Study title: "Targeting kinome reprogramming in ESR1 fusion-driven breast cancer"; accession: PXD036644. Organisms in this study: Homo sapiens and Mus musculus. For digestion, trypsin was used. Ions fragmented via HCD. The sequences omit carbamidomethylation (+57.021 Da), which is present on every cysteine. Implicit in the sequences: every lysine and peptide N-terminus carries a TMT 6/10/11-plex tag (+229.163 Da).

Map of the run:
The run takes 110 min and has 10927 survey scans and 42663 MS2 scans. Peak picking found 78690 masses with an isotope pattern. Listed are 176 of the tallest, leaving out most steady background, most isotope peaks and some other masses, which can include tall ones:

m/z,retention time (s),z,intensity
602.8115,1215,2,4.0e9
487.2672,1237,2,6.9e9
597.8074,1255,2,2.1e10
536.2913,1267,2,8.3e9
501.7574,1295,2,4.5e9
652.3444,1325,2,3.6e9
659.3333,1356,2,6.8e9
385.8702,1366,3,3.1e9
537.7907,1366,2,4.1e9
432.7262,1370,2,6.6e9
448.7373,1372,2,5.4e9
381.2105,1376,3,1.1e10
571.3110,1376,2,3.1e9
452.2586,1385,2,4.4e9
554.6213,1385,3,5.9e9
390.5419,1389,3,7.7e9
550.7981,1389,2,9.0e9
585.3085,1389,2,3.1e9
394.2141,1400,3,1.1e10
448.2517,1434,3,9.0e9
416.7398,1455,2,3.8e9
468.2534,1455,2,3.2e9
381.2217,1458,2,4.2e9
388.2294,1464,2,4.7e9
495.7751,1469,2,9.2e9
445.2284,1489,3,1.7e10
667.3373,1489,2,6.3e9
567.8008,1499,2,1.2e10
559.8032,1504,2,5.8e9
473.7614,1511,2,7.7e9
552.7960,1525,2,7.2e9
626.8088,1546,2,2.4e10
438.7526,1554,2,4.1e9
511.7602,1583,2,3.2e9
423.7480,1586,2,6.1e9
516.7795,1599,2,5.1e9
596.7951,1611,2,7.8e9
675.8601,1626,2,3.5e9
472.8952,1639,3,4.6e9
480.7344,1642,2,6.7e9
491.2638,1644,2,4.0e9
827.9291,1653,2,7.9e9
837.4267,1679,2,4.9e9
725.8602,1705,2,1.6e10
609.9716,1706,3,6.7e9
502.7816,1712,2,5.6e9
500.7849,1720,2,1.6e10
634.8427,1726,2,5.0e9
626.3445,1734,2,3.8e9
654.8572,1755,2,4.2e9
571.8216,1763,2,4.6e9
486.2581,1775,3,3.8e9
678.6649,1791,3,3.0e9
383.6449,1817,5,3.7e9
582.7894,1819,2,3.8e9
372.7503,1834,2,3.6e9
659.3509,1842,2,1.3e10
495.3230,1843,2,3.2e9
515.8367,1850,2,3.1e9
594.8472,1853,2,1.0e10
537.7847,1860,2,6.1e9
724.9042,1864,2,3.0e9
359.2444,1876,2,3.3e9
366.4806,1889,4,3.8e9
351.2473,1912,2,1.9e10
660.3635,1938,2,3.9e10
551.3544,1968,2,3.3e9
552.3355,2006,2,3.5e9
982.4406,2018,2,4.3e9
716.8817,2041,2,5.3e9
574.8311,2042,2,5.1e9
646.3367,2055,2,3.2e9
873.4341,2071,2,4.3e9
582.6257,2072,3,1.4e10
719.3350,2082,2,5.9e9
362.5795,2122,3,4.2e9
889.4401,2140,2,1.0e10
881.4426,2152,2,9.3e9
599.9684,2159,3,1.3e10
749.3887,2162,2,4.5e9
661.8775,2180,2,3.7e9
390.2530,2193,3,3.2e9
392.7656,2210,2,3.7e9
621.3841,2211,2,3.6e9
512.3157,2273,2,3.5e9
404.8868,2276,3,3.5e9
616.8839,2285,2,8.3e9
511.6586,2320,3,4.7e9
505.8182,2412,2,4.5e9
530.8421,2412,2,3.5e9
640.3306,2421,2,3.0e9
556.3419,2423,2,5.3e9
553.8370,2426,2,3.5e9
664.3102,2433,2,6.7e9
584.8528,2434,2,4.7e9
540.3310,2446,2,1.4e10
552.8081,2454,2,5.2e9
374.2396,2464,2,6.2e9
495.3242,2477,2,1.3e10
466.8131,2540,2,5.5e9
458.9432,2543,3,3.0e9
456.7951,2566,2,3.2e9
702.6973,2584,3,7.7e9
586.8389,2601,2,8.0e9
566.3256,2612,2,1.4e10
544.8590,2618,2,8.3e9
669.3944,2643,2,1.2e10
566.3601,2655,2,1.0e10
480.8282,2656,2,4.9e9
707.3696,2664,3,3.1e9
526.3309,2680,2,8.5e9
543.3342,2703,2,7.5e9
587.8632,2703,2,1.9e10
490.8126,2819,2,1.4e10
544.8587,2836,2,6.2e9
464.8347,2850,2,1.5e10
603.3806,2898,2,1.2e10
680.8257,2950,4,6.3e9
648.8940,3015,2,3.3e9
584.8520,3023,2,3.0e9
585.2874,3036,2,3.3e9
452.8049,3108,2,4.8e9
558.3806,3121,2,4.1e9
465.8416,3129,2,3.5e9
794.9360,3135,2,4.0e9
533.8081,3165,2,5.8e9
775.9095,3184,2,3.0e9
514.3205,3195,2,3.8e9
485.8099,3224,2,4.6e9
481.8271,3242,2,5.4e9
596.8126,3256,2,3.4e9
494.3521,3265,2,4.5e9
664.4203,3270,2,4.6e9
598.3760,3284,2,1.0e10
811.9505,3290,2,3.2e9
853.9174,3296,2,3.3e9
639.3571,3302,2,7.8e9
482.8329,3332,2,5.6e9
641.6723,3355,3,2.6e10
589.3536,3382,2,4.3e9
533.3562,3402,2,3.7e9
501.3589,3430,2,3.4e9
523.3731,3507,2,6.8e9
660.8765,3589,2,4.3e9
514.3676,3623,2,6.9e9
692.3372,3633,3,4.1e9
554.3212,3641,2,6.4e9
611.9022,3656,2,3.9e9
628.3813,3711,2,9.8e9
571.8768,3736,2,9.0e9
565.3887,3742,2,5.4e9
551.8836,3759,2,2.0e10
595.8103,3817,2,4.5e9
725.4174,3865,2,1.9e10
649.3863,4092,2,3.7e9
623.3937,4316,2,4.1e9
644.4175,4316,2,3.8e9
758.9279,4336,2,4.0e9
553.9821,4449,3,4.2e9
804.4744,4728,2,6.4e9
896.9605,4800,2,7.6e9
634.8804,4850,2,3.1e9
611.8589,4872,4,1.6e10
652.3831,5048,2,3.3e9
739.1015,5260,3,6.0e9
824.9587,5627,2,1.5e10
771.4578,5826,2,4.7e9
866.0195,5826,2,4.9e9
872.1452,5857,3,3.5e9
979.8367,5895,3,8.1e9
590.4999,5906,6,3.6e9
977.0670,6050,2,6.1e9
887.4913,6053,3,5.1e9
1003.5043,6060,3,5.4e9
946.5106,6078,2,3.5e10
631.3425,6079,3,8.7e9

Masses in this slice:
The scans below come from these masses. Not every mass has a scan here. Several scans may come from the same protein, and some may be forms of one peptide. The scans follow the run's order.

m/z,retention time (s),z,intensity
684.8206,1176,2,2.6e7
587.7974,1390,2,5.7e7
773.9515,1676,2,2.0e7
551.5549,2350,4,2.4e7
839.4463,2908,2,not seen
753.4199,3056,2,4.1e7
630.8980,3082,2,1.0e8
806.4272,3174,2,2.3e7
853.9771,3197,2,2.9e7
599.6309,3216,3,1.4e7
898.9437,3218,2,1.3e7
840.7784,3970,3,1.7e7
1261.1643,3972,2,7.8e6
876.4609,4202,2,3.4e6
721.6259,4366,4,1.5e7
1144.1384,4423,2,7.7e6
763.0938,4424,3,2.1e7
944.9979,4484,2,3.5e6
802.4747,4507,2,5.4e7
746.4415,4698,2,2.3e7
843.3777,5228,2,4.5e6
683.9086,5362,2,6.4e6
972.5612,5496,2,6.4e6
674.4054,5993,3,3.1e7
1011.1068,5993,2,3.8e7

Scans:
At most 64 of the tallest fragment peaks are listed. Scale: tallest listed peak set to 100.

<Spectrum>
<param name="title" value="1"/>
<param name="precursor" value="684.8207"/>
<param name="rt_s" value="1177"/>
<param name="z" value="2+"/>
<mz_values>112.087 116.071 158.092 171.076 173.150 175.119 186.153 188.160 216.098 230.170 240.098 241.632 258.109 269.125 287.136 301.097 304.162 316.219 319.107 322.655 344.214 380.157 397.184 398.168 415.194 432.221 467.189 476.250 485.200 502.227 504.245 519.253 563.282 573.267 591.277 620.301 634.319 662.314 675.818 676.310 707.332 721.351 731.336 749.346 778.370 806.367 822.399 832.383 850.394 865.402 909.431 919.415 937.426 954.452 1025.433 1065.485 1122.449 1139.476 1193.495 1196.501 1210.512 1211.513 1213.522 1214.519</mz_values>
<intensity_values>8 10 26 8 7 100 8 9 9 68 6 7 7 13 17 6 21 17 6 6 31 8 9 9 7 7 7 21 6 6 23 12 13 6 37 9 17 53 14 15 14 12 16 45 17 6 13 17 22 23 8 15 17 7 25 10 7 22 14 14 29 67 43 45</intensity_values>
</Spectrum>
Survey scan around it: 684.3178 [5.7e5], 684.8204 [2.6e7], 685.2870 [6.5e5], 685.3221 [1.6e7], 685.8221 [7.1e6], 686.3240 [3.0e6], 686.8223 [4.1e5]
Candidates:
1. NCSASTSQER (almost certain, 99%)
Marked peaks:
175.119 → y1
304.162 → y2
432.221 → y3
519.253 → y4
620.301 → y5
707.332 → y6
778.370 → y7
865.402 → y8
1025.433 → y9
344.214 → b1
504.245 → b2
591.277 → b3
662.314 → b4
749.346 → b5
850.394 → b6
937.426 → b7
1065.485 → b8
158.092 → y1-NH3
287.136 → y2-NH3
415.194 → y3-NH3
502.227 → y4-NH3
573.267 → b3-H2O
731.336 → b5-H2O
832.383 → b6-H2O
919.415 → b7-H2O
316.219 → a1
476.250 → a2
563.282 → a3
634.319 → a4
721.351 → a5
822.399 → a6
909.431 → a7
675.818 → precursor-H2O++
676.310 → precursor-NH3++
216.098 → internal SQ
240.098 → internal QE-H2O
258.109 → internal QE
301.097 → internal CSA-H2O
319.107 → internal CSA
112.087 → imm. R-NH3
230.170 → tag ion

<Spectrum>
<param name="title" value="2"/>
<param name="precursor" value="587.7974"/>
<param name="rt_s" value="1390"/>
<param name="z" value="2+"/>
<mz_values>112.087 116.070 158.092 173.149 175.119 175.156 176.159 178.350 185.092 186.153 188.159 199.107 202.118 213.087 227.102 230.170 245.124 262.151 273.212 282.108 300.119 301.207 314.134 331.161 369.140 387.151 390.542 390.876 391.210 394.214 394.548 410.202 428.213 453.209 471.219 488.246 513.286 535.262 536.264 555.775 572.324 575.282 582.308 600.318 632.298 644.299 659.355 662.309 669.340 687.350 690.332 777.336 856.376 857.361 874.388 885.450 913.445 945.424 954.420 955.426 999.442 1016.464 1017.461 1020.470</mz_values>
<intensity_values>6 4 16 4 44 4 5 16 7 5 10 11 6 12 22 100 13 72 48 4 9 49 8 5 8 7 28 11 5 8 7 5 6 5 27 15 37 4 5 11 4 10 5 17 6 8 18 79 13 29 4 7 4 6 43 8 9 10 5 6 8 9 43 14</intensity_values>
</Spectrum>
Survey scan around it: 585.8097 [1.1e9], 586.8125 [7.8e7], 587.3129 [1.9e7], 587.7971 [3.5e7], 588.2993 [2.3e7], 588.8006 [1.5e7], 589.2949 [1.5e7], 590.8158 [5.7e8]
Candidates:
1. APDSSPESR (almost certain, 99%)
Marked peaks:
175.119 → y1
262.151 → y2
488.246 → y4
575.282 → y5
662.309 → y6
777.336 → y7
874.388 → y8
301.207 → b1
513.286 → b3
600.318 → b4
687.350 → b5
913.445 → b7
158.092 → y1-NH3
245.124 → y2-NH3
471.219 → y4-NH3
644.299 → y6-H2O
856.376 → y8-H2O
857.361 → y8-NH3
582.308 → b4-H2O
669.340 → b5-H2O
273.212 → a1
572.324 → a4
659.355 → a5
885.450 → a7
185.092 → internal SP
199.107 → internal PE-CO
213.087 → internal PD
227.102 → internal PE
282.108 → internal PDS-H2O
300.119 → internal PDS
314.134 → internal SPE
387.151 → internal PDSS
112.087 → imm. R-NH3
230.170 → tag ion

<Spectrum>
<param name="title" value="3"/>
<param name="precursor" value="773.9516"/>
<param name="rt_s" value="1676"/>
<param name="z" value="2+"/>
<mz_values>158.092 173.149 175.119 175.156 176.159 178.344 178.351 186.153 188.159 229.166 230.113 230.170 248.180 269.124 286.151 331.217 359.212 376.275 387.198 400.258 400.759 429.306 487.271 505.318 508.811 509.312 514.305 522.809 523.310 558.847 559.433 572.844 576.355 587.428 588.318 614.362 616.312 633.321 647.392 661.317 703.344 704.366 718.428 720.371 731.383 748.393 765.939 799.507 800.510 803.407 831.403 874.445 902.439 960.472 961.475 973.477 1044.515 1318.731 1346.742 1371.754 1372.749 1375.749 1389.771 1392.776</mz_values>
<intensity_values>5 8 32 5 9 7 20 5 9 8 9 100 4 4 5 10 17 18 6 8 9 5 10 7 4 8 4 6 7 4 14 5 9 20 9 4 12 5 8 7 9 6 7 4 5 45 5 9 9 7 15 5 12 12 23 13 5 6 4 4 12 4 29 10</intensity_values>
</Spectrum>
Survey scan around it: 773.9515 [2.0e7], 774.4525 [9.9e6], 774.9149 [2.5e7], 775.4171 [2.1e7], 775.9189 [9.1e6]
Candidates:
1. KPDGSTVTQR (highly likely, 90%)
Marked peaks:
175.119 → y1
748.393 → y7
960.472 → y9
587.428 → b1
799.507 → b3
522.809 → b6++
158.092 → y1-NH3
286.151 → y2-NH3
387.198 → y3-NH3
559.433 → a1
230.170 → tag ion
523.310 → b6++ 13C
800.510 → b3 13C
Probably co-isolated: EQESQAAAEK/2 at m/z 774.91, with y1 376.275, b2 487.271, y2 505.318, y3 576.355, b3 616.312, y4 647.392, b4 703.344, y5 718.428, b5 831.403, b6 902.439, b7 973.477, b8 1044.515

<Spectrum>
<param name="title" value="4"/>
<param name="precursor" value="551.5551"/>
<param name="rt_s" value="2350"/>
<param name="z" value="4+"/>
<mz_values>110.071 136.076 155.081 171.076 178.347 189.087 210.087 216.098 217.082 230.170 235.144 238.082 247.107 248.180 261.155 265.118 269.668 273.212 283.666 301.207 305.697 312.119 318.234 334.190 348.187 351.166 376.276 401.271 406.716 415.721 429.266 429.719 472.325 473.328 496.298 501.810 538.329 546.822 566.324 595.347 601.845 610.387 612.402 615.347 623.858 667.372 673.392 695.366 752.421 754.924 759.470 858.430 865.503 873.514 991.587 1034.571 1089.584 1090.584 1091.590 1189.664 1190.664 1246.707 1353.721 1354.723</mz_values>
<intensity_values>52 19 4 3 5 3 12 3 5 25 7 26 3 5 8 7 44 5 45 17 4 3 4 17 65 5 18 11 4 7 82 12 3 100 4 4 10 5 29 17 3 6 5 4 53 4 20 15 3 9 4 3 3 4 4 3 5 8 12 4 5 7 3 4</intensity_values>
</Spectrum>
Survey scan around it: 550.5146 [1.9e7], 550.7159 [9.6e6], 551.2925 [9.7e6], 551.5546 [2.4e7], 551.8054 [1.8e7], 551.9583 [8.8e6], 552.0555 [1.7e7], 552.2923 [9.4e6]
Candidates:
1. AQHEYVGPTTNFRPK (almost certain, 99%)
Marked peaks:
376.276 → y1
473.328 → y2
991.587 → y6
496.298 → y6++
546.822 → y7++
595.347 → y8++
1246.707 → y9
623.858 → y9++
673.392 → y10++
754.924 → y11++
301.207 → b1
429.266 → b2
566.324 → b3
283.666 → b3++
695.366 → b4
348.187 → b4++
858.430 → b5
429.719 → b5++
612.402 → y3-NH3
759.470 → y4-NH3
873.514 → y5-NH3
615.347 → y9-NH3++
273.212 → a1
401.271 → a2
538.329 → a3
667.372 → a4
155.081 → internal GP
216.098 → internal TN
110.071 → imm. H
136.076 → imm. Y
230.170 → tag ion

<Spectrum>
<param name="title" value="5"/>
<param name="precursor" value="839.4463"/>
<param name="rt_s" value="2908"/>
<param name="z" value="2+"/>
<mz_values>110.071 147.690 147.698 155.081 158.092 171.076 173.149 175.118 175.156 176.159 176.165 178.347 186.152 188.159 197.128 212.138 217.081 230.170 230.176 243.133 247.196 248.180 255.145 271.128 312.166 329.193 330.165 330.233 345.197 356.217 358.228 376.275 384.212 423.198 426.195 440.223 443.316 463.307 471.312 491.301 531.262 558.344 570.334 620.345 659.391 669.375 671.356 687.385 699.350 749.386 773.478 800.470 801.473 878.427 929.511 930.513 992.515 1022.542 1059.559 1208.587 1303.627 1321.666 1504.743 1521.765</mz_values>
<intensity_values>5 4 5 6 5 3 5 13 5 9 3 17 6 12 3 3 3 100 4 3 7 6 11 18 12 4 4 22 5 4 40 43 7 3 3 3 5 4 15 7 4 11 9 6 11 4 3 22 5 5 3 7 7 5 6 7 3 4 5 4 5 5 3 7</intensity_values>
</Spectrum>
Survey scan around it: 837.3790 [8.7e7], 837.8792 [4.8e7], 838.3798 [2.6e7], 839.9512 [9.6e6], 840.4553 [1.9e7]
Candidates:
1. QLSEIEEEDK (almost certain, 99%)
Marked peaks:
376.275 → y1
491.301 → y2
620.345 → y3
749.386 → y4
878.427 → y5
358.228 → b1
471.312 → b2
558.344 → b3
687.385 → b4
800.470 → b5
929.511 → b6
669.375 → b4-H2O
330.233 → a1
443.316 → a2
659.391 → a4
330.165 → internal LSE
230.170 → tag ion
801.473 → b5 13C
930.513 → b6 13C

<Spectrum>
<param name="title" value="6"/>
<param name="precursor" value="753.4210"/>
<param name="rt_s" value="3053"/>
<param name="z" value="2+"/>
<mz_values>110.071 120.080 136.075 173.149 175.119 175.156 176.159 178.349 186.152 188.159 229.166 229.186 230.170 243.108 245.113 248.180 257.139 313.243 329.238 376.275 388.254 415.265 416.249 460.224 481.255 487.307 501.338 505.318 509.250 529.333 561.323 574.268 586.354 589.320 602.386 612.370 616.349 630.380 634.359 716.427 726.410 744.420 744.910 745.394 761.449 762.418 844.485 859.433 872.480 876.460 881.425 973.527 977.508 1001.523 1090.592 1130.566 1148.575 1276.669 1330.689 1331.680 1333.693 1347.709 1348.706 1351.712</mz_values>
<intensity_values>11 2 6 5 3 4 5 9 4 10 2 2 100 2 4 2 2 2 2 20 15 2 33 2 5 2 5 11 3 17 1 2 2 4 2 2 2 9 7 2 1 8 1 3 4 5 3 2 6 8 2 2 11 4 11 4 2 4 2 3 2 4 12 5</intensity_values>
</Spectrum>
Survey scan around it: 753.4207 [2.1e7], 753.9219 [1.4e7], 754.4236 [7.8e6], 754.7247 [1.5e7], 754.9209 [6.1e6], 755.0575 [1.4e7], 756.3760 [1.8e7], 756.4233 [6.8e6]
Candidates:
1. WLTNQEEK (almost certain, 99%)
Marked peaks:
376.275 → y1
505.318 → y2
634.359 → y3
762.418 → y4
876.460 → y5
977.508 → y6
1090.592 → y7
416.249 → b1
529.333 → b2
630.380 → b3
744.420 → b4
872.480 → b5
1001.523 → b6
1130.566 → b7
487.307 → y2-H2O
616.349 → y3-H2O
745.394 → y4-NH3
859.433 → y5-NH3
612.370 → b3-H2O
726.410 → b4-H2O
388.254 → a1
501.338 → a2
602.386 → a3
716.427 → a4
844.485 → a5
973.527 → a6
744.910 → precursor-NH3++
243.108 → internal NQ
230.170 → tag ion

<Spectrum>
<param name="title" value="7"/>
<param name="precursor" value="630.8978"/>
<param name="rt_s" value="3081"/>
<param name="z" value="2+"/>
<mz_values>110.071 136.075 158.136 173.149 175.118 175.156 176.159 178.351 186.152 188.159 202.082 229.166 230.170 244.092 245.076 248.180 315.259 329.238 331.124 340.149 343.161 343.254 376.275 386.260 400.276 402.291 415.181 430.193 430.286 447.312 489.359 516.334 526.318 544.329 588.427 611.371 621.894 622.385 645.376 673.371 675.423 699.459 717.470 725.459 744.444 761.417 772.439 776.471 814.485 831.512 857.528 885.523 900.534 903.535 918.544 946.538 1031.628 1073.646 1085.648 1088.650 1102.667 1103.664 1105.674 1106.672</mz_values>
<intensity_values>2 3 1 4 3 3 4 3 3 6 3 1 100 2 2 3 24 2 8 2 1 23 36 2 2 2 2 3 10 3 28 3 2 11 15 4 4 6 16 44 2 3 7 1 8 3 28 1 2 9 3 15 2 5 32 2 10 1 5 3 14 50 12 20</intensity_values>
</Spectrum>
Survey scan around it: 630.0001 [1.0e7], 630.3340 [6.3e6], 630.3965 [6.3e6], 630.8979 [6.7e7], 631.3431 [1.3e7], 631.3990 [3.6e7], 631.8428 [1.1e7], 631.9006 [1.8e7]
Candidates:
1. ISNEVLK (almost certain, 99%)
Marked peaks:
376.275 → y1
489.359 → y2
588.427 → y3
717.470 → y4
831.512 → y5
918.544 → y6
343.254 → b1
430.286 → b2
544.329 → b3
673.371 → b4
772.439 → b5
885.523 → b6
699.459 → y4-H2O
814.485 → y5-NH3
900.534 → y6-H2O
526.318 → b3-H2O
315.259 → a1
402.291 → a2
516.334 → a3
645.376 → a4
744.444 → a5
857.528 → a6
621.894 → precursor-H2O++
622.385 → precursor-NH3++
202.082 → internal SN
244.092 → internal NE
331.124 → internal SNE
343.161 → internal NEV
430.193 → internal SNEV
230.170 → tag ion

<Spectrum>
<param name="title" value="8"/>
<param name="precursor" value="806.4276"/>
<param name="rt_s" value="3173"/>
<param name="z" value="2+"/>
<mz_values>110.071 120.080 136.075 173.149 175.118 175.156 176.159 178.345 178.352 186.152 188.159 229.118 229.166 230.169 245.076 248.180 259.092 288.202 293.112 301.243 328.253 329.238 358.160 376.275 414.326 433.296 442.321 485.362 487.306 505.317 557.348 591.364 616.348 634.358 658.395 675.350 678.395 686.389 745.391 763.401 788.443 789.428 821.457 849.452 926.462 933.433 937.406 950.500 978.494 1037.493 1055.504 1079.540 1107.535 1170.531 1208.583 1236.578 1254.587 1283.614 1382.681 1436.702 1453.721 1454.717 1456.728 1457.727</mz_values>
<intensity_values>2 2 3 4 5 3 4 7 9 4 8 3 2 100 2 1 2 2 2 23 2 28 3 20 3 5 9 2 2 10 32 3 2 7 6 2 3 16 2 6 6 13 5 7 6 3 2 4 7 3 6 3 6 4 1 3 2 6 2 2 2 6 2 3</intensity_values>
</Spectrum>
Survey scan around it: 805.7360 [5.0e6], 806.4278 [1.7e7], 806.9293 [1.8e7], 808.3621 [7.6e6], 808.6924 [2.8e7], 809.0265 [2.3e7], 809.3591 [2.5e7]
Candidates:
1. VLDEYEEEK (almost certain, 99%)
Marked peaks:
376.275 → y1
505.317 → y2
634.358 → y3
763.401 → y4
926.462 → y5
1055.504 → y6
1170.531 → y7
1283.614 → y8
329.238 → b1
442.321 → b2
557.348 → b3
686.389 → b4
849.452 → b5
978.494 → b6
1107.535 → b7
1236.578 → b8
487.306 → y2-H2O
616.348 → y3-H2O
745.391 → y4-H2O
1037.493 → y6-H2O
301.243 → a1
414.326 → a2
658.395 → a4
821.457 → a5
950.500 → a6
1079.540 → a7
1208.583 → a8
229.118 → internal LD
245.076 → internal DE
259.092 → internal EE
293.112 → internal EY
358.160 → internal LDE
136.075 → imm. Y
230.169 → tag ion

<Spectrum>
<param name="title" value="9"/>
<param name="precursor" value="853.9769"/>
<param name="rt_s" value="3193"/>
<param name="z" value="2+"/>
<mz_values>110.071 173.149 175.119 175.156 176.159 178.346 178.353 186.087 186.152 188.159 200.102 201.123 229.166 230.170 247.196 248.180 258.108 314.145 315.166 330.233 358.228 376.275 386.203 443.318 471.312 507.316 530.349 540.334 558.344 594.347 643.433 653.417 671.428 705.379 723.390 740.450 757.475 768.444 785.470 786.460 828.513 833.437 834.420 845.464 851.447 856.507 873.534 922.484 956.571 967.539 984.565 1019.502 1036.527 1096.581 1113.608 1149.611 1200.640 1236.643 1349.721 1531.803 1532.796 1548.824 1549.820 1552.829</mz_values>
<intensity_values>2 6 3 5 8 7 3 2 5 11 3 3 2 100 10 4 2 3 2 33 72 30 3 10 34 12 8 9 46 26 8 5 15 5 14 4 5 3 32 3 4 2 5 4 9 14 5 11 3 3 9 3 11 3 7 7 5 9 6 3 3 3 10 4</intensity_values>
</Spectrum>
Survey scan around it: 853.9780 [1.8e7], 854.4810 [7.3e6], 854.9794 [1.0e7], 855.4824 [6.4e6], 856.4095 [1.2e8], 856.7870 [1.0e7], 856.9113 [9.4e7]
Candidates:
1. QLSLNAQESMK (almost certain, 99%)
Marked peaks:
376.275 → y1
507.316 → y2
594.347 → y3
723.390 → y4
851.447 → y5
922.484 → y6
1036.527 → y7
1149.611 → y8
1236.643 → y9
1349.721 → y10
358.228 → b1
471.312 → b2
558.344 → b3
671.428 → b4
785.470 → b5
856.507 → b6
984.565 → b7
1113.608 → b8
1200.640 → b9
705.379 → y4-H2O
833.437 → y5-H2O
834.420 → y5-NH3
1019.502 → y7-NH3
540.334 → b3-H2O
653.417 → b4-H2O
768.444 → b5-NH3
967.539 → b7-NH3
1096.581 → b8-NH3
330.233 → a1
443.318 → a2
530.349 → a3
643.433 → a4
757.475 → a5
828.513 → a6
956.571 → a7
845.464 → precursor-NH3++
186.087 → internal NA
200.102 → internal AQ
201.123 → internal LS
258.108 → internal QE
314.145 → internal NAQ
315.166 → internal SLN
386.203 → internal SLNA
230.170 → tag ion

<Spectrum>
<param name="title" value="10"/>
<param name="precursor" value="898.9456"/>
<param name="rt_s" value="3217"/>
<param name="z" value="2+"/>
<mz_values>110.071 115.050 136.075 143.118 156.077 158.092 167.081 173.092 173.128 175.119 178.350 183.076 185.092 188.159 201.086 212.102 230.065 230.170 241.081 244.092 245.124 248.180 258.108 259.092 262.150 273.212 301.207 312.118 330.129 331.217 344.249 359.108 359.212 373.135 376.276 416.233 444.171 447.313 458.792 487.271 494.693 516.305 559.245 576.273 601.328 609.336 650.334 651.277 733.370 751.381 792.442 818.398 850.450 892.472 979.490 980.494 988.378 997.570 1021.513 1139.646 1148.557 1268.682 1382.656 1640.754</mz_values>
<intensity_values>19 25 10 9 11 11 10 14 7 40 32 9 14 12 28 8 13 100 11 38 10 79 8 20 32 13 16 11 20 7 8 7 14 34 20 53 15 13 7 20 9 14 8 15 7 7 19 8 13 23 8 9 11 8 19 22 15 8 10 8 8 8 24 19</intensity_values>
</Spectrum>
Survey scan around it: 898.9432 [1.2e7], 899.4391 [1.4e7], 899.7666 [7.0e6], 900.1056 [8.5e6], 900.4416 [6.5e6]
Candidates:
1. ADAYTVELENAESR (almost certain, 99%)
Marked peaks:
175.119 → y1
262.150 → y2
576.273 → y5
818.398 → y7
301.207 → b1
416.233 → b2
487.271 → b3
650.334 → b4
751.381 → b5
850.450 → b6
979.490 → b7
158.092 → y1-NH3
245.124 → y2-NH3
559.245 → y5-NH3
733.370 → b5-H2O
273.212 → a1
444.171 → internal ENAE
136.075 → imm. Y
230.170 → tag ion
980.494 → b7 13C

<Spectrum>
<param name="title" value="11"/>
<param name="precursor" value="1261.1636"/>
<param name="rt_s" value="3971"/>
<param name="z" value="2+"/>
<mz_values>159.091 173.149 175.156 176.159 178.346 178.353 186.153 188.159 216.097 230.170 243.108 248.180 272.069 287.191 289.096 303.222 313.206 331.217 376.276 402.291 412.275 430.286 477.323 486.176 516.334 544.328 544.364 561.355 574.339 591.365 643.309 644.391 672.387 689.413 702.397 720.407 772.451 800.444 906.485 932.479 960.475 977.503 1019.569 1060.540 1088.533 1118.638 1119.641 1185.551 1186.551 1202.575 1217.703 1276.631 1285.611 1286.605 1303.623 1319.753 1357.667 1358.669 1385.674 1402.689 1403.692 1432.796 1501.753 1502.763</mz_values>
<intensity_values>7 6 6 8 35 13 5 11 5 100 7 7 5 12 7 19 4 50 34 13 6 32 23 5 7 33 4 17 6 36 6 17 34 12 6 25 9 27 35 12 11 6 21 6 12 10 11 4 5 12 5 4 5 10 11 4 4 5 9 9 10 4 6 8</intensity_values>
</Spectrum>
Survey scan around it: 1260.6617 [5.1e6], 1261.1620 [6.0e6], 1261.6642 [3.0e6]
Candidates:
1. TVNQQCQNTVVLWENTK selected as M+1 (almost certain, 99%)
Marked peaks:
376.276 → y1
477.323 → y2
591.365 → y3
720.407 → y4
906.485 → y5
1019.569 → y6
1118.638 → y7
1217.703 → y8
1432.796 → y10
331.217 → b1
430.286 → b2
544.328 → b3
672.387 → b4
800.444 → b5
960.475 → b6
1088.533 → b7
1202.575 → b8
1303.623 → b9
1402.689 → b10
1501.753 → b11
574.339 → y3-NH3
702.397 → y4-H2O
412.275 → b2-H2O
1185.551 → b8-NH3
1285.611 → b9-H2O
1286.605 → b9-NH3
1385.674 → b10-NH3
303.222 → a1
402.291 → a2
516.334 → a3
644.391 → a4
772.451 → a5
932.479 → a6
1060.540 → a7
216.097 → internal NT
243.108 → internal NQ
289.096 → internal QC
159.091 → imm. W
230.170 → tag ion
1119.641 → y7 13C
1186.551 → b8-NH3 13C
1403.692 → b10 13C
1502.763 → b11 13C

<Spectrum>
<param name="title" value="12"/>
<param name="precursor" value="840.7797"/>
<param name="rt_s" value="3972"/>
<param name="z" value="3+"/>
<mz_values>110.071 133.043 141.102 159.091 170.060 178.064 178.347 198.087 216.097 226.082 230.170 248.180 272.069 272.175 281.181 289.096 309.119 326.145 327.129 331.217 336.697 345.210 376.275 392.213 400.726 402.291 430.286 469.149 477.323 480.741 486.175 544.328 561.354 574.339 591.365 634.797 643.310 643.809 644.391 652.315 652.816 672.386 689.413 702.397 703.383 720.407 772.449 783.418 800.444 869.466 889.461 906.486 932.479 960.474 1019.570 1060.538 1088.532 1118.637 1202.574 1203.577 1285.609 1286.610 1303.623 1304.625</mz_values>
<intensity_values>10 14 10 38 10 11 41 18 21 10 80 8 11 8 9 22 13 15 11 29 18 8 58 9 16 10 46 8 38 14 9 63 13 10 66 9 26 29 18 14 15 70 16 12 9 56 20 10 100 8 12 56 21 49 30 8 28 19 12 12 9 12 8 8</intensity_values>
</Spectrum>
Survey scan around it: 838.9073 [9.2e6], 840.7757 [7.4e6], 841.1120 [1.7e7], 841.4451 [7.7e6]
Candidates:
1. TVNQQCQNTVVLWENTK (almost certain, 99%)
Marked peaks:
376.275 → y1
477.323 → y2
591.365 → y3
720.407 → y4
906.486 → y5
1019.570 → y6
1118.637 → y7
331.217 → b1
430.286 → b2
544.328 → b3
672.386 → b4
800.444 → b5
960.474 → b6
1088.532 → b7
1202.574 → b8
1303.623 → b9
574.339 → y3-NH3
702.397 → y4-H2O
703.383 → y4-NH3
889.461 → y5-NH3
783.418 → b5-NH3
1285.609 → b9-H2O
402.291 → a2
644.391 → a4
772.449 → a5
932.479 → a6
1060.538 → a7
198.087 → internal NT-H2O
216.097 → internal NT
289.096 → internal QC
133.043 → imm. C(cam)
159.091 → imm. W
230.170 → tag ion
1203.577 → b8 13C
1286.610 → b9-H2O 13C
1304.625 → b9 13C

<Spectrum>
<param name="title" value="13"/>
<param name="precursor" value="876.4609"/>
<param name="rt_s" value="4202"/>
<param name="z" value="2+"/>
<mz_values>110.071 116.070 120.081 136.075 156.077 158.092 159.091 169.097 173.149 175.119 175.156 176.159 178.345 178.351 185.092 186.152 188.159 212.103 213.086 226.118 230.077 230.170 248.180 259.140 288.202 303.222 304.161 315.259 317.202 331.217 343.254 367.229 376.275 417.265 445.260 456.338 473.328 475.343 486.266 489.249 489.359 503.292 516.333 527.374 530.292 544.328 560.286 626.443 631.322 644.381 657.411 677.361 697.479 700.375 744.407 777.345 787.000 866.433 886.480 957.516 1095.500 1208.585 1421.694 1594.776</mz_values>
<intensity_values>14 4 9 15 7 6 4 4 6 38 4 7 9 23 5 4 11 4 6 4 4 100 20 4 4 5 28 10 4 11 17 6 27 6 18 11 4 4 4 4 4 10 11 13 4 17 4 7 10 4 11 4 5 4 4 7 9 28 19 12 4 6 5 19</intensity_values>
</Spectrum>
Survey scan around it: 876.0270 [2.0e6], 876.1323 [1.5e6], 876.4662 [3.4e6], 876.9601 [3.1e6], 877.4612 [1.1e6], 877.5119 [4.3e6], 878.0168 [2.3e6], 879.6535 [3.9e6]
Candidates:
1. TNVLNDAYENLTR (almost certain, 99%)
Marked peaks:
175.119 → y1
503.292 → y4
866.433 → y7
1095.500 → y9
1208.585 → y10
1421.694 → y12
331.217 → b1
445.260 → b2
544.328 → b3
657.411 → b4
886.480 → b6
957.516 → b7
158.092 → y1-NH3
259.140 → y2-NH3
486.266 → y4-NH3
303.222 → a1
417.265 → a2
516.333 → a3
136.075 → imm. Y
230.170 → tag ion

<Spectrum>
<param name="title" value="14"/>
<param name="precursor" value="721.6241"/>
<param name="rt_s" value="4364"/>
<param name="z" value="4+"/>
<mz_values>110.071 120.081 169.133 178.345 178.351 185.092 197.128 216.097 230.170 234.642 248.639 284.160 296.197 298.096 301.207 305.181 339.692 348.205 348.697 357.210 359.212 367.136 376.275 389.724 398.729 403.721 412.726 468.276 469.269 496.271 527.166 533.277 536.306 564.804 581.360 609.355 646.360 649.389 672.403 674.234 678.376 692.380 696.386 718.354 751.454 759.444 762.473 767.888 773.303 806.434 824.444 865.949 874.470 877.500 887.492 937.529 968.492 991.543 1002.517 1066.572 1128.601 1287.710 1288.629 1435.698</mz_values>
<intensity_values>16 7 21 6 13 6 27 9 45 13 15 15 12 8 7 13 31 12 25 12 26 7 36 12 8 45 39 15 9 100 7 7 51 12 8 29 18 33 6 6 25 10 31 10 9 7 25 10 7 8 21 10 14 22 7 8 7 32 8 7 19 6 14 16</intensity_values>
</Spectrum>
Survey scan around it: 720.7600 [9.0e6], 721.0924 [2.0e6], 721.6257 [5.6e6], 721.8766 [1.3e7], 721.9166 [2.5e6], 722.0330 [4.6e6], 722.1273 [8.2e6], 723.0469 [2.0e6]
Candidates:
1. EHLSQLESPVVFCHNDLLCK (almost certain, 99%)
Marked peaks:
376.275 → y1
536.306 → y2
649.389 → y3
762.473 → y4
877.500 → y5
991.543 → y6
1128.601 → y7
564.804 → y7++
1288.629 → y8
1435.698 → y9
718.354 → y9++
767.888 → y10++
865.949 → y12++
359.212 → b1
496.271 → b2
248.639 → b2++
609.355 → b3
305.181 → b3++
696.386 → b4
348.697 → b4++
824.444 → b5
412.726 → b5++
937.529 → b6
469.269 → b6++
1066.572 → b7
678.376 → b4-H2O
339.692 → b4-H2O++
806.434 → b5-H2O
403.721 → b5-H2O++
468.276 → a2
581.360 → a3
169.133 → internal PV-CO
185.092 → internal SP
197.128 → internal PV
216.097 → internal SQ
284.160 → internal SPV
296.197 → internal PVV
298.096 → internal CH
367.136 → internal HND
527.166 → internal CHND
110.071 → imm. H
120.081 → imm. F
230.170 → tag ion

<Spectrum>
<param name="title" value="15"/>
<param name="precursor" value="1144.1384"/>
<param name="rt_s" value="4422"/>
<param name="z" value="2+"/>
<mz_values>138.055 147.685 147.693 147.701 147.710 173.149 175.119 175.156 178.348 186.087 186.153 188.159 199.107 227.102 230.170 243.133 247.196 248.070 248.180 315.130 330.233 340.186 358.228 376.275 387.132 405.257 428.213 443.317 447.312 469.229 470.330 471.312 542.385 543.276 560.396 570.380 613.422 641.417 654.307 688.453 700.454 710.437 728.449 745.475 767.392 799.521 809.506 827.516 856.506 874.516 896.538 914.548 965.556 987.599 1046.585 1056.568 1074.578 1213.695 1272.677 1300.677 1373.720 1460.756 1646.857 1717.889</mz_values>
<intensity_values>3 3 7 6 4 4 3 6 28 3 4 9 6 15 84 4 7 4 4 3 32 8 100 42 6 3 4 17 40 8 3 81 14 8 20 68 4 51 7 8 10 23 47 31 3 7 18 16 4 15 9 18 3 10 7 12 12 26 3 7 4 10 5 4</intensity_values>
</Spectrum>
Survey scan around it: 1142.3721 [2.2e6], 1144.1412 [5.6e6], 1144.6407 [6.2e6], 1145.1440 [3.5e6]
Candidates:
1. QLVASVSCPELEGQIAK (almost certain, 99%)
Marked peaks:
376.275 → y1
447.312 → y2
560.396 → y3
688.453 → y4
745.475 → y5
874.516 → y6
987.599 → y7
1213.695 → y9
1373.720 → y10
1460.756 → y11
1646.857 → y13
1717.889 → y14
358.228 → b1
471.312 → b2
570.380 → b3
641.417 → b4
728.449 → b5
827.516 → b6
914.548 → b7
1074.578 → b8
1300.677 → b10
856.506 → y6-H2O
710.437 → b5-H2O
809.506 → b6-H2O
896.538 → b7-H2O
1056.568 → b8-H2O
330.233 → a1
443.317 → a2
542.385 → a3
613.422 → a4
700.454 → a5
799.521 → a6
1046.585 → a8
1272.677 → a10
186.087 → internal GQ
199.107 → internal PE-CO
227.102 → internal PE
243.133 → internal EL
248.070 → internal SC
315.130 → internal EGQ
340.186 → internal PEL
387.132 → internal CPE
428.213 → internal LEGQ
469.229 → internal PELE
654.307 → internal PELEGQ
230.170 → tag ion

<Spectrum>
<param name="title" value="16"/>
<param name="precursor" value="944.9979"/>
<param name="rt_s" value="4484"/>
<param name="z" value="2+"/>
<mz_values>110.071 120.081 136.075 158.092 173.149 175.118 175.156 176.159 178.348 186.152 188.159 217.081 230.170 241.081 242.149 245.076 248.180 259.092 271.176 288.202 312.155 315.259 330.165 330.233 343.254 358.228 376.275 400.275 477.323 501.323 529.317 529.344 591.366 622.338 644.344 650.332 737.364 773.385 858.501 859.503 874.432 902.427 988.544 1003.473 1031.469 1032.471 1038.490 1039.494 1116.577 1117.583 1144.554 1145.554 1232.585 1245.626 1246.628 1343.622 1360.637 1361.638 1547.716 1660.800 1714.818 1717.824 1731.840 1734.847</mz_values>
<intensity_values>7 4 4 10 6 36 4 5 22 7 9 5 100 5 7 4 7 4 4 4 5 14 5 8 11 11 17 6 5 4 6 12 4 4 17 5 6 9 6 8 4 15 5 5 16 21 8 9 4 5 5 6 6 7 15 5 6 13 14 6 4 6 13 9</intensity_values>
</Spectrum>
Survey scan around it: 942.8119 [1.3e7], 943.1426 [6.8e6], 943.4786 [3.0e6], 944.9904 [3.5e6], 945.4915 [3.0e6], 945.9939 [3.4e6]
Candidates:
1. QYESVSDLFNTK (highly likely, 90%)
Marked peaks:
376.275 → y1
477.323 → y2
591.366 → y3
358.228 → b1
650.332 → b3
737.364 → b4
1038.490 → b7
330.233 → a1
622.338 → a3
120.081 → imm. F
136.075 → imm. Y
230.170 → tag ion
1039.494 → b7 13C

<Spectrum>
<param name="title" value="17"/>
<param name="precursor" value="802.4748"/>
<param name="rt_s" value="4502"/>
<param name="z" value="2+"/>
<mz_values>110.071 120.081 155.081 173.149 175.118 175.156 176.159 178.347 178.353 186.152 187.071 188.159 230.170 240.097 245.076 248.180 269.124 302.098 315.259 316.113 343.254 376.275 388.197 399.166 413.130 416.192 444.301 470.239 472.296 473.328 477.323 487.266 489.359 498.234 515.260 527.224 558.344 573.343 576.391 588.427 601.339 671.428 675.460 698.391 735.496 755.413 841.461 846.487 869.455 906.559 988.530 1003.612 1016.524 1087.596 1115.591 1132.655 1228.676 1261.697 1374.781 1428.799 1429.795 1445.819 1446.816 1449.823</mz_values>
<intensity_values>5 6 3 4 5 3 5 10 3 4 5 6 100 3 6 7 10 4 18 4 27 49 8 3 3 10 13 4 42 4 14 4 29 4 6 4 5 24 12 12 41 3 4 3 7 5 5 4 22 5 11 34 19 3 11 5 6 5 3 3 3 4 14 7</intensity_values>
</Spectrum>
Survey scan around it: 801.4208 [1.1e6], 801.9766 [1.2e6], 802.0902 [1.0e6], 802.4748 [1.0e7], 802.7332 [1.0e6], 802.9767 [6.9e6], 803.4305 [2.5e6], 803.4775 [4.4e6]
Candidates:
1. LEEPGNFVLK (almost certain, 99%)
Marked peaks:
376.275 → y1
489.359 → y2
588.427 → y3
735.496 → y4
906.559 → y6
1003.612 → y7
1132.655 → y8
1261.697 → y9
343.254 → b1
472.296 → b2
601.339 → b3
698.391 → b4
755.413 → b5
869.455 → b6
1016.524 → b7
1115.591 → b8
1228.676 → b9
315.259 → a1
444.301 → a2
573.343 → a3
841.461 → a6
988.530 → a7
1087.596 → a8
155.081 → internal PG
269.124 → internal PGN
416.192 → internal PGNF
515.260 → internal PGNFV
120.081 → imm. F
230.170 → tag ion

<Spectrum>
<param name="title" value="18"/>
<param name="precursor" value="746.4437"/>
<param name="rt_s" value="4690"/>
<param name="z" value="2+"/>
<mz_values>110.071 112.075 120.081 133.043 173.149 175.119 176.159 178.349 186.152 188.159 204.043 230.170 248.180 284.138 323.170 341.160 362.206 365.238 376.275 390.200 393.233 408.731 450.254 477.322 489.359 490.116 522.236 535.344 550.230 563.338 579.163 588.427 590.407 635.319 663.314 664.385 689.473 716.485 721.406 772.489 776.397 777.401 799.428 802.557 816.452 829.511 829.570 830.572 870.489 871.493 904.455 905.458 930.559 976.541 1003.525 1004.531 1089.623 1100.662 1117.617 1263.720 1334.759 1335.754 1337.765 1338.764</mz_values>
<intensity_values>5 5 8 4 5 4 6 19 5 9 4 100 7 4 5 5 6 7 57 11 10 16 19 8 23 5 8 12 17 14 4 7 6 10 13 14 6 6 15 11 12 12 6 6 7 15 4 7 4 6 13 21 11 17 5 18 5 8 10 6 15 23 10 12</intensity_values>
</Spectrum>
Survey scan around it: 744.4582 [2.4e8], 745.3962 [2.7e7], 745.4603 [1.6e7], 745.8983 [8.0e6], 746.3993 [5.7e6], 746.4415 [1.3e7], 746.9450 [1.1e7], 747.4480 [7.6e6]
Candidates:
1. CCILQVLK (almost certain, 99%)
Marked peaks:
376.275 → y1
489.359 → y2
588.427 → y3
716.485 → y4
829.570 → y5
390.200 → b1
550.230 → b2
663.314 → b3
776.397 → b4
904.455 → b5
1003.525 → b6
362.206 → a1
522.236 → a2
635.319 → a3
133.043 → imm. C(cam)
230.170 → tag ion

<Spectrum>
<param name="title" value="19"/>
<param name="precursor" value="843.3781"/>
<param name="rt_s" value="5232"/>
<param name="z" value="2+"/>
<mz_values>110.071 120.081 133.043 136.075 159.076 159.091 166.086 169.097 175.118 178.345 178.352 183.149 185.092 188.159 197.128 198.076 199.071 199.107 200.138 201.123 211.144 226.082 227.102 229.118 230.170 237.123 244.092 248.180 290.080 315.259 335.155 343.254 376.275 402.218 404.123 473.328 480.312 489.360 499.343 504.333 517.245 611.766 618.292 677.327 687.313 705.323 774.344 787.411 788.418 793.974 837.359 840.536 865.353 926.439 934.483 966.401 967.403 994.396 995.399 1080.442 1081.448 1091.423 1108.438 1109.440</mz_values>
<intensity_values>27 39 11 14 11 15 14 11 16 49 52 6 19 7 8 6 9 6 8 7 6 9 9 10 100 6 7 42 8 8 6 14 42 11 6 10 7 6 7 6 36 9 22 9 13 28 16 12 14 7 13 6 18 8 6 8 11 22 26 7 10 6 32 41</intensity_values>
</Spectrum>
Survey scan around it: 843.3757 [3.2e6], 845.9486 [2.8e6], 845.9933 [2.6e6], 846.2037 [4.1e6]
Candidates:
1. GDDTSCENLLDAF (almost certain, 99%)
Marked peaks:
166.086 → y1
237.123 → y2
402.218 → b2
517.245 → b3
618.292 → b4
705.323 → b5
865.353 → b6
994.396 → b7
1108.438 → b8
687.313 → b5-H2O
677.327 → a5
837.359 → a6
966.401 → a7
1080.442 → a8
404.123 → internal CEN
120.081 → imm. F
133.043 → imm. C(cam)
230.170 → tag ion
995.399 → b7 13C
1081.448 → a8 13C
1109.440 → b8 13C

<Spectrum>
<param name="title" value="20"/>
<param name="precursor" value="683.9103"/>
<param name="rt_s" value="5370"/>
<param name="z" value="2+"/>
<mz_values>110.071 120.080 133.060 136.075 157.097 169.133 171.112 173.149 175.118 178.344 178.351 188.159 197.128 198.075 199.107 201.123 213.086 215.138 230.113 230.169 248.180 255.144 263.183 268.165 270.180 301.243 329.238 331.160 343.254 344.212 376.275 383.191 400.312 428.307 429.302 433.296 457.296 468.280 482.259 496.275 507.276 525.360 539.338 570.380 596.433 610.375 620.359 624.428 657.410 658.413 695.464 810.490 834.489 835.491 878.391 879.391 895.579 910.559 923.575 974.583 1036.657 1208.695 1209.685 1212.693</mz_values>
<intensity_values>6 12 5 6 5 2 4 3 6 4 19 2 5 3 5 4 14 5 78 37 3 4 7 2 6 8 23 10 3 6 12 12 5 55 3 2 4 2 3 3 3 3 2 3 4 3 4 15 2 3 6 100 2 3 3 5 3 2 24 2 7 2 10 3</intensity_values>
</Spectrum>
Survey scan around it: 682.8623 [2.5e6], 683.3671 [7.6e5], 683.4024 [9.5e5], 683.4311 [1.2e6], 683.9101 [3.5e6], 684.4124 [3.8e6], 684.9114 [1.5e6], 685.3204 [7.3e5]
Candidates:
1. VVPVADIITPN (almost certain, 99%)
Marked peaks:
133.060 → y1
230.113 → y2
331.160 → y3
329.238 → b1
428.307 → b2
525.360 → b3
624.428 → b4
695.464 → b5
810.490 → b6
923.575 → b7
1036.657 → b8
213.086 → y2-NH3
301.243 → a1
400.312 → a2
596.433 → a4
895.579 → a7
169.133 → internal VP-CO
171.112 → internal VA
197.128 → internal VP
199.107 → internal TP
215.138 → internal IT
268.165 → internal PVA
383.191 → internal PVAD
496.275 → internal PVADI
230.169 → tag ion

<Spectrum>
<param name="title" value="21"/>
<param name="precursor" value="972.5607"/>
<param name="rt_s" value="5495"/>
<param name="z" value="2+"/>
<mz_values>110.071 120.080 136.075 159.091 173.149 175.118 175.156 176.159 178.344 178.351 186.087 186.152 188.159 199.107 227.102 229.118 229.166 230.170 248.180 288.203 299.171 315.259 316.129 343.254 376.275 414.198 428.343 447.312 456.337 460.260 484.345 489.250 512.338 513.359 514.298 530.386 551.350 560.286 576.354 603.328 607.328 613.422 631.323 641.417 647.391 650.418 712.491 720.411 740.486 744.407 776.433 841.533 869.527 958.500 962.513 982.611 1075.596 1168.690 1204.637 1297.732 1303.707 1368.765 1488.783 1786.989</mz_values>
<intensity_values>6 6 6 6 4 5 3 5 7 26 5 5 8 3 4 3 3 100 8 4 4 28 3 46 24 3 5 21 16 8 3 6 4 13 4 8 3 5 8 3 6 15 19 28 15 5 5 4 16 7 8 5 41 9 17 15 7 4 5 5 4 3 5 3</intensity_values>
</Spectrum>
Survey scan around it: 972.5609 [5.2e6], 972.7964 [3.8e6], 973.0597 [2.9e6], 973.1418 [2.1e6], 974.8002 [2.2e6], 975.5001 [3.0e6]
Candidates:
1. LIGQVEIWEAEAK (almost certain, 99%)
Marked peaks:
376.275 → y1
447.312 → y2
576.354 → y3
647.391 → y4
776.433 → y5
962.513 → y6
1075.596 → y7
1204.637 → y8
1303.707 → y9
1488.783 → y11
343.254 → b1
456.337 → b2
513.359 → b3
641.417 → b4
740.486 → b5
869.527 → b6
982.611 → b7
1168.690 → b8
1297.732 → b9
1368.765 → b10
315.259 → a1
428.343 → a2
613.422 → a4
712.491 → a5
841.533 → a6
186.087 → internal GQ
229.118 → internal VE
299.171 → internal IGQ
316.129 → internal WE
414.198 → internal GQVE
159.091 → imm. W
230.170 → tag ion

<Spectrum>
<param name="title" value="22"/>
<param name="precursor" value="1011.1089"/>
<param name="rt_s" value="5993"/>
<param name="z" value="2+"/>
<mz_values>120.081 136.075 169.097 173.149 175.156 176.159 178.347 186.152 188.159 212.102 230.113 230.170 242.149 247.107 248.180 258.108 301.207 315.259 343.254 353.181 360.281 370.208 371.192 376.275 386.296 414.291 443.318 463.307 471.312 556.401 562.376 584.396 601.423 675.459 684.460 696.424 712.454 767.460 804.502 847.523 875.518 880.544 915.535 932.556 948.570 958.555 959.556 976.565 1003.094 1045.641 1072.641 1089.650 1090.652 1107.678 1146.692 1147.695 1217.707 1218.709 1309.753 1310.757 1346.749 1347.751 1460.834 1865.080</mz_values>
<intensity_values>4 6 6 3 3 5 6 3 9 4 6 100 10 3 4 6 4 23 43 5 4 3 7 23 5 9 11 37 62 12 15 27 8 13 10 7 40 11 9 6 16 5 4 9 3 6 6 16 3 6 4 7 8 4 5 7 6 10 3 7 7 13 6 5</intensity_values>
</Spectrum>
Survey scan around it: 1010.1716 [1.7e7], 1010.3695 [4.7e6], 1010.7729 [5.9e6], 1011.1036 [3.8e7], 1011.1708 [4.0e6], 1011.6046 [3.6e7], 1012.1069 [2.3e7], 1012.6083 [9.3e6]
Candidates:
1. LQLQYTLQELVSK (almost certain, 99%)
Marked peaks:
376.275 → y1
463.307 → y2
562.376 → y3
675.459 → y4
804.502 → y5
932.556 → y6
1045.641 → y7
1146.692 → y8
1309.753 → y9
343.254 → b1
471.312 → b2
584.396 → b3
712.454 → b4
875.518 → b5
976.565 → b6
1089.650 → b7
1217.707 → b8
1346.749 → b9
915.535 → y6-NH3
958.555 → b6-H2O
315.259 → a1
443.318 → a2
556.401 → a3
684.460 → a4
847.523 → a5
948.570 → a6
230.113 → internal QE-CO
242.149 → internal QL
258.108 → internal QE
353.181 → internal LQE-H2O
370.208 → internal QLQ
371.192 → internal LQE
136.075 → imm. Y
230.170 → tag ion
959.556 → b6-H2O 13C
1090.652 → b7 13C
1147.695 → y8 13C

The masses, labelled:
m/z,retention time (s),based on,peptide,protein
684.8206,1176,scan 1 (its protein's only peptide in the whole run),NCSASTSQER,ARL6IP4 (or a close relative) (rests on one peptide)
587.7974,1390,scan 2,APDSSPESR,SYNE2
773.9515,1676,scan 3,KPDGSTVTQR,Pdxk
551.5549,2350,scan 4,AQHEYVGPTTNFRPK,TRIM36
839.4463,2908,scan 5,QLSEIEEEDK,SYNE2
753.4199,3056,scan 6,WLTNQEEK,SYNE2
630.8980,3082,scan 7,ISNEVLK,SYNE2
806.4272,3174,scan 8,VLDEYEEEK,SYNE2
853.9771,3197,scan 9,QLSLNAQESMK,SYNE2
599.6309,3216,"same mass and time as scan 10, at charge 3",ADAYTVELENAESR,SYNE2
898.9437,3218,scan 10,ADAYTVELENAESR,SYNE2
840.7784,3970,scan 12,TVNQQCQNTVVLWENTK,SYNE2
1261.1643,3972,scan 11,TVNQQCQNTVVLWENTK selected as M+1,SYNE2
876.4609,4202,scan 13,TNVLNDAYENLTR,SYNE2
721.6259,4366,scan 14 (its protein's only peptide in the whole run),EHLSQLESPVVFCHNDLLCK,ETNK2 (rests on one peptide)
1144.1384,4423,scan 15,QLVASVSCPELEGQIAK,SYNE2
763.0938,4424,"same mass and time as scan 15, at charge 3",QLVASVSCPELEGQIAK,SYNE2
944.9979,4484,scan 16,QYESVSDLFNTK,SYNE2
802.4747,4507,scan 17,LEEPGNFVLK,SYNE2
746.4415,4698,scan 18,CCILQVLK,SYNE2
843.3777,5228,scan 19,GDDTSCENLLDAF,SYNE2
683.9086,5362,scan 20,VVPVADIITPN,Pdxk
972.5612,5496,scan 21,LIGQVEIWEAEAK,SYNE2
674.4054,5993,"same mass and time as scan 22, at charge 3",LQLQYTLQELVSK,SYNE2
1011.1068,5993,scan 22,LQLQYTLQELVSK,SYNE2

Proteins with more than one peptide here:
- Scans 2, 5, 6, 7, 8, 9, 10, 11, 12, 13, 15, 16, 17, 18, 19, 21 and 22: 16 peptides of Nesprin-2 (SYNE2, Q8WXH0). These scans cover residues 742-754, 1278-1287, 1394-1406, 1476-1484, 1504-1520, 1817-1828, 1958-1965, 2028-2037, 2418-2428, 2993-3000, 3072-3080, 3248-3260, 3327-3339, 3675-3681, 4675-4688 and 4904-4920 of its 6885 residues.
- Scans 3 and 20: 2 peptides of Pyridoxal kinase (Pdxk, Q8K183, Mus musculus). These scans cover residues 140-150 and 209-218 of its 312 residues.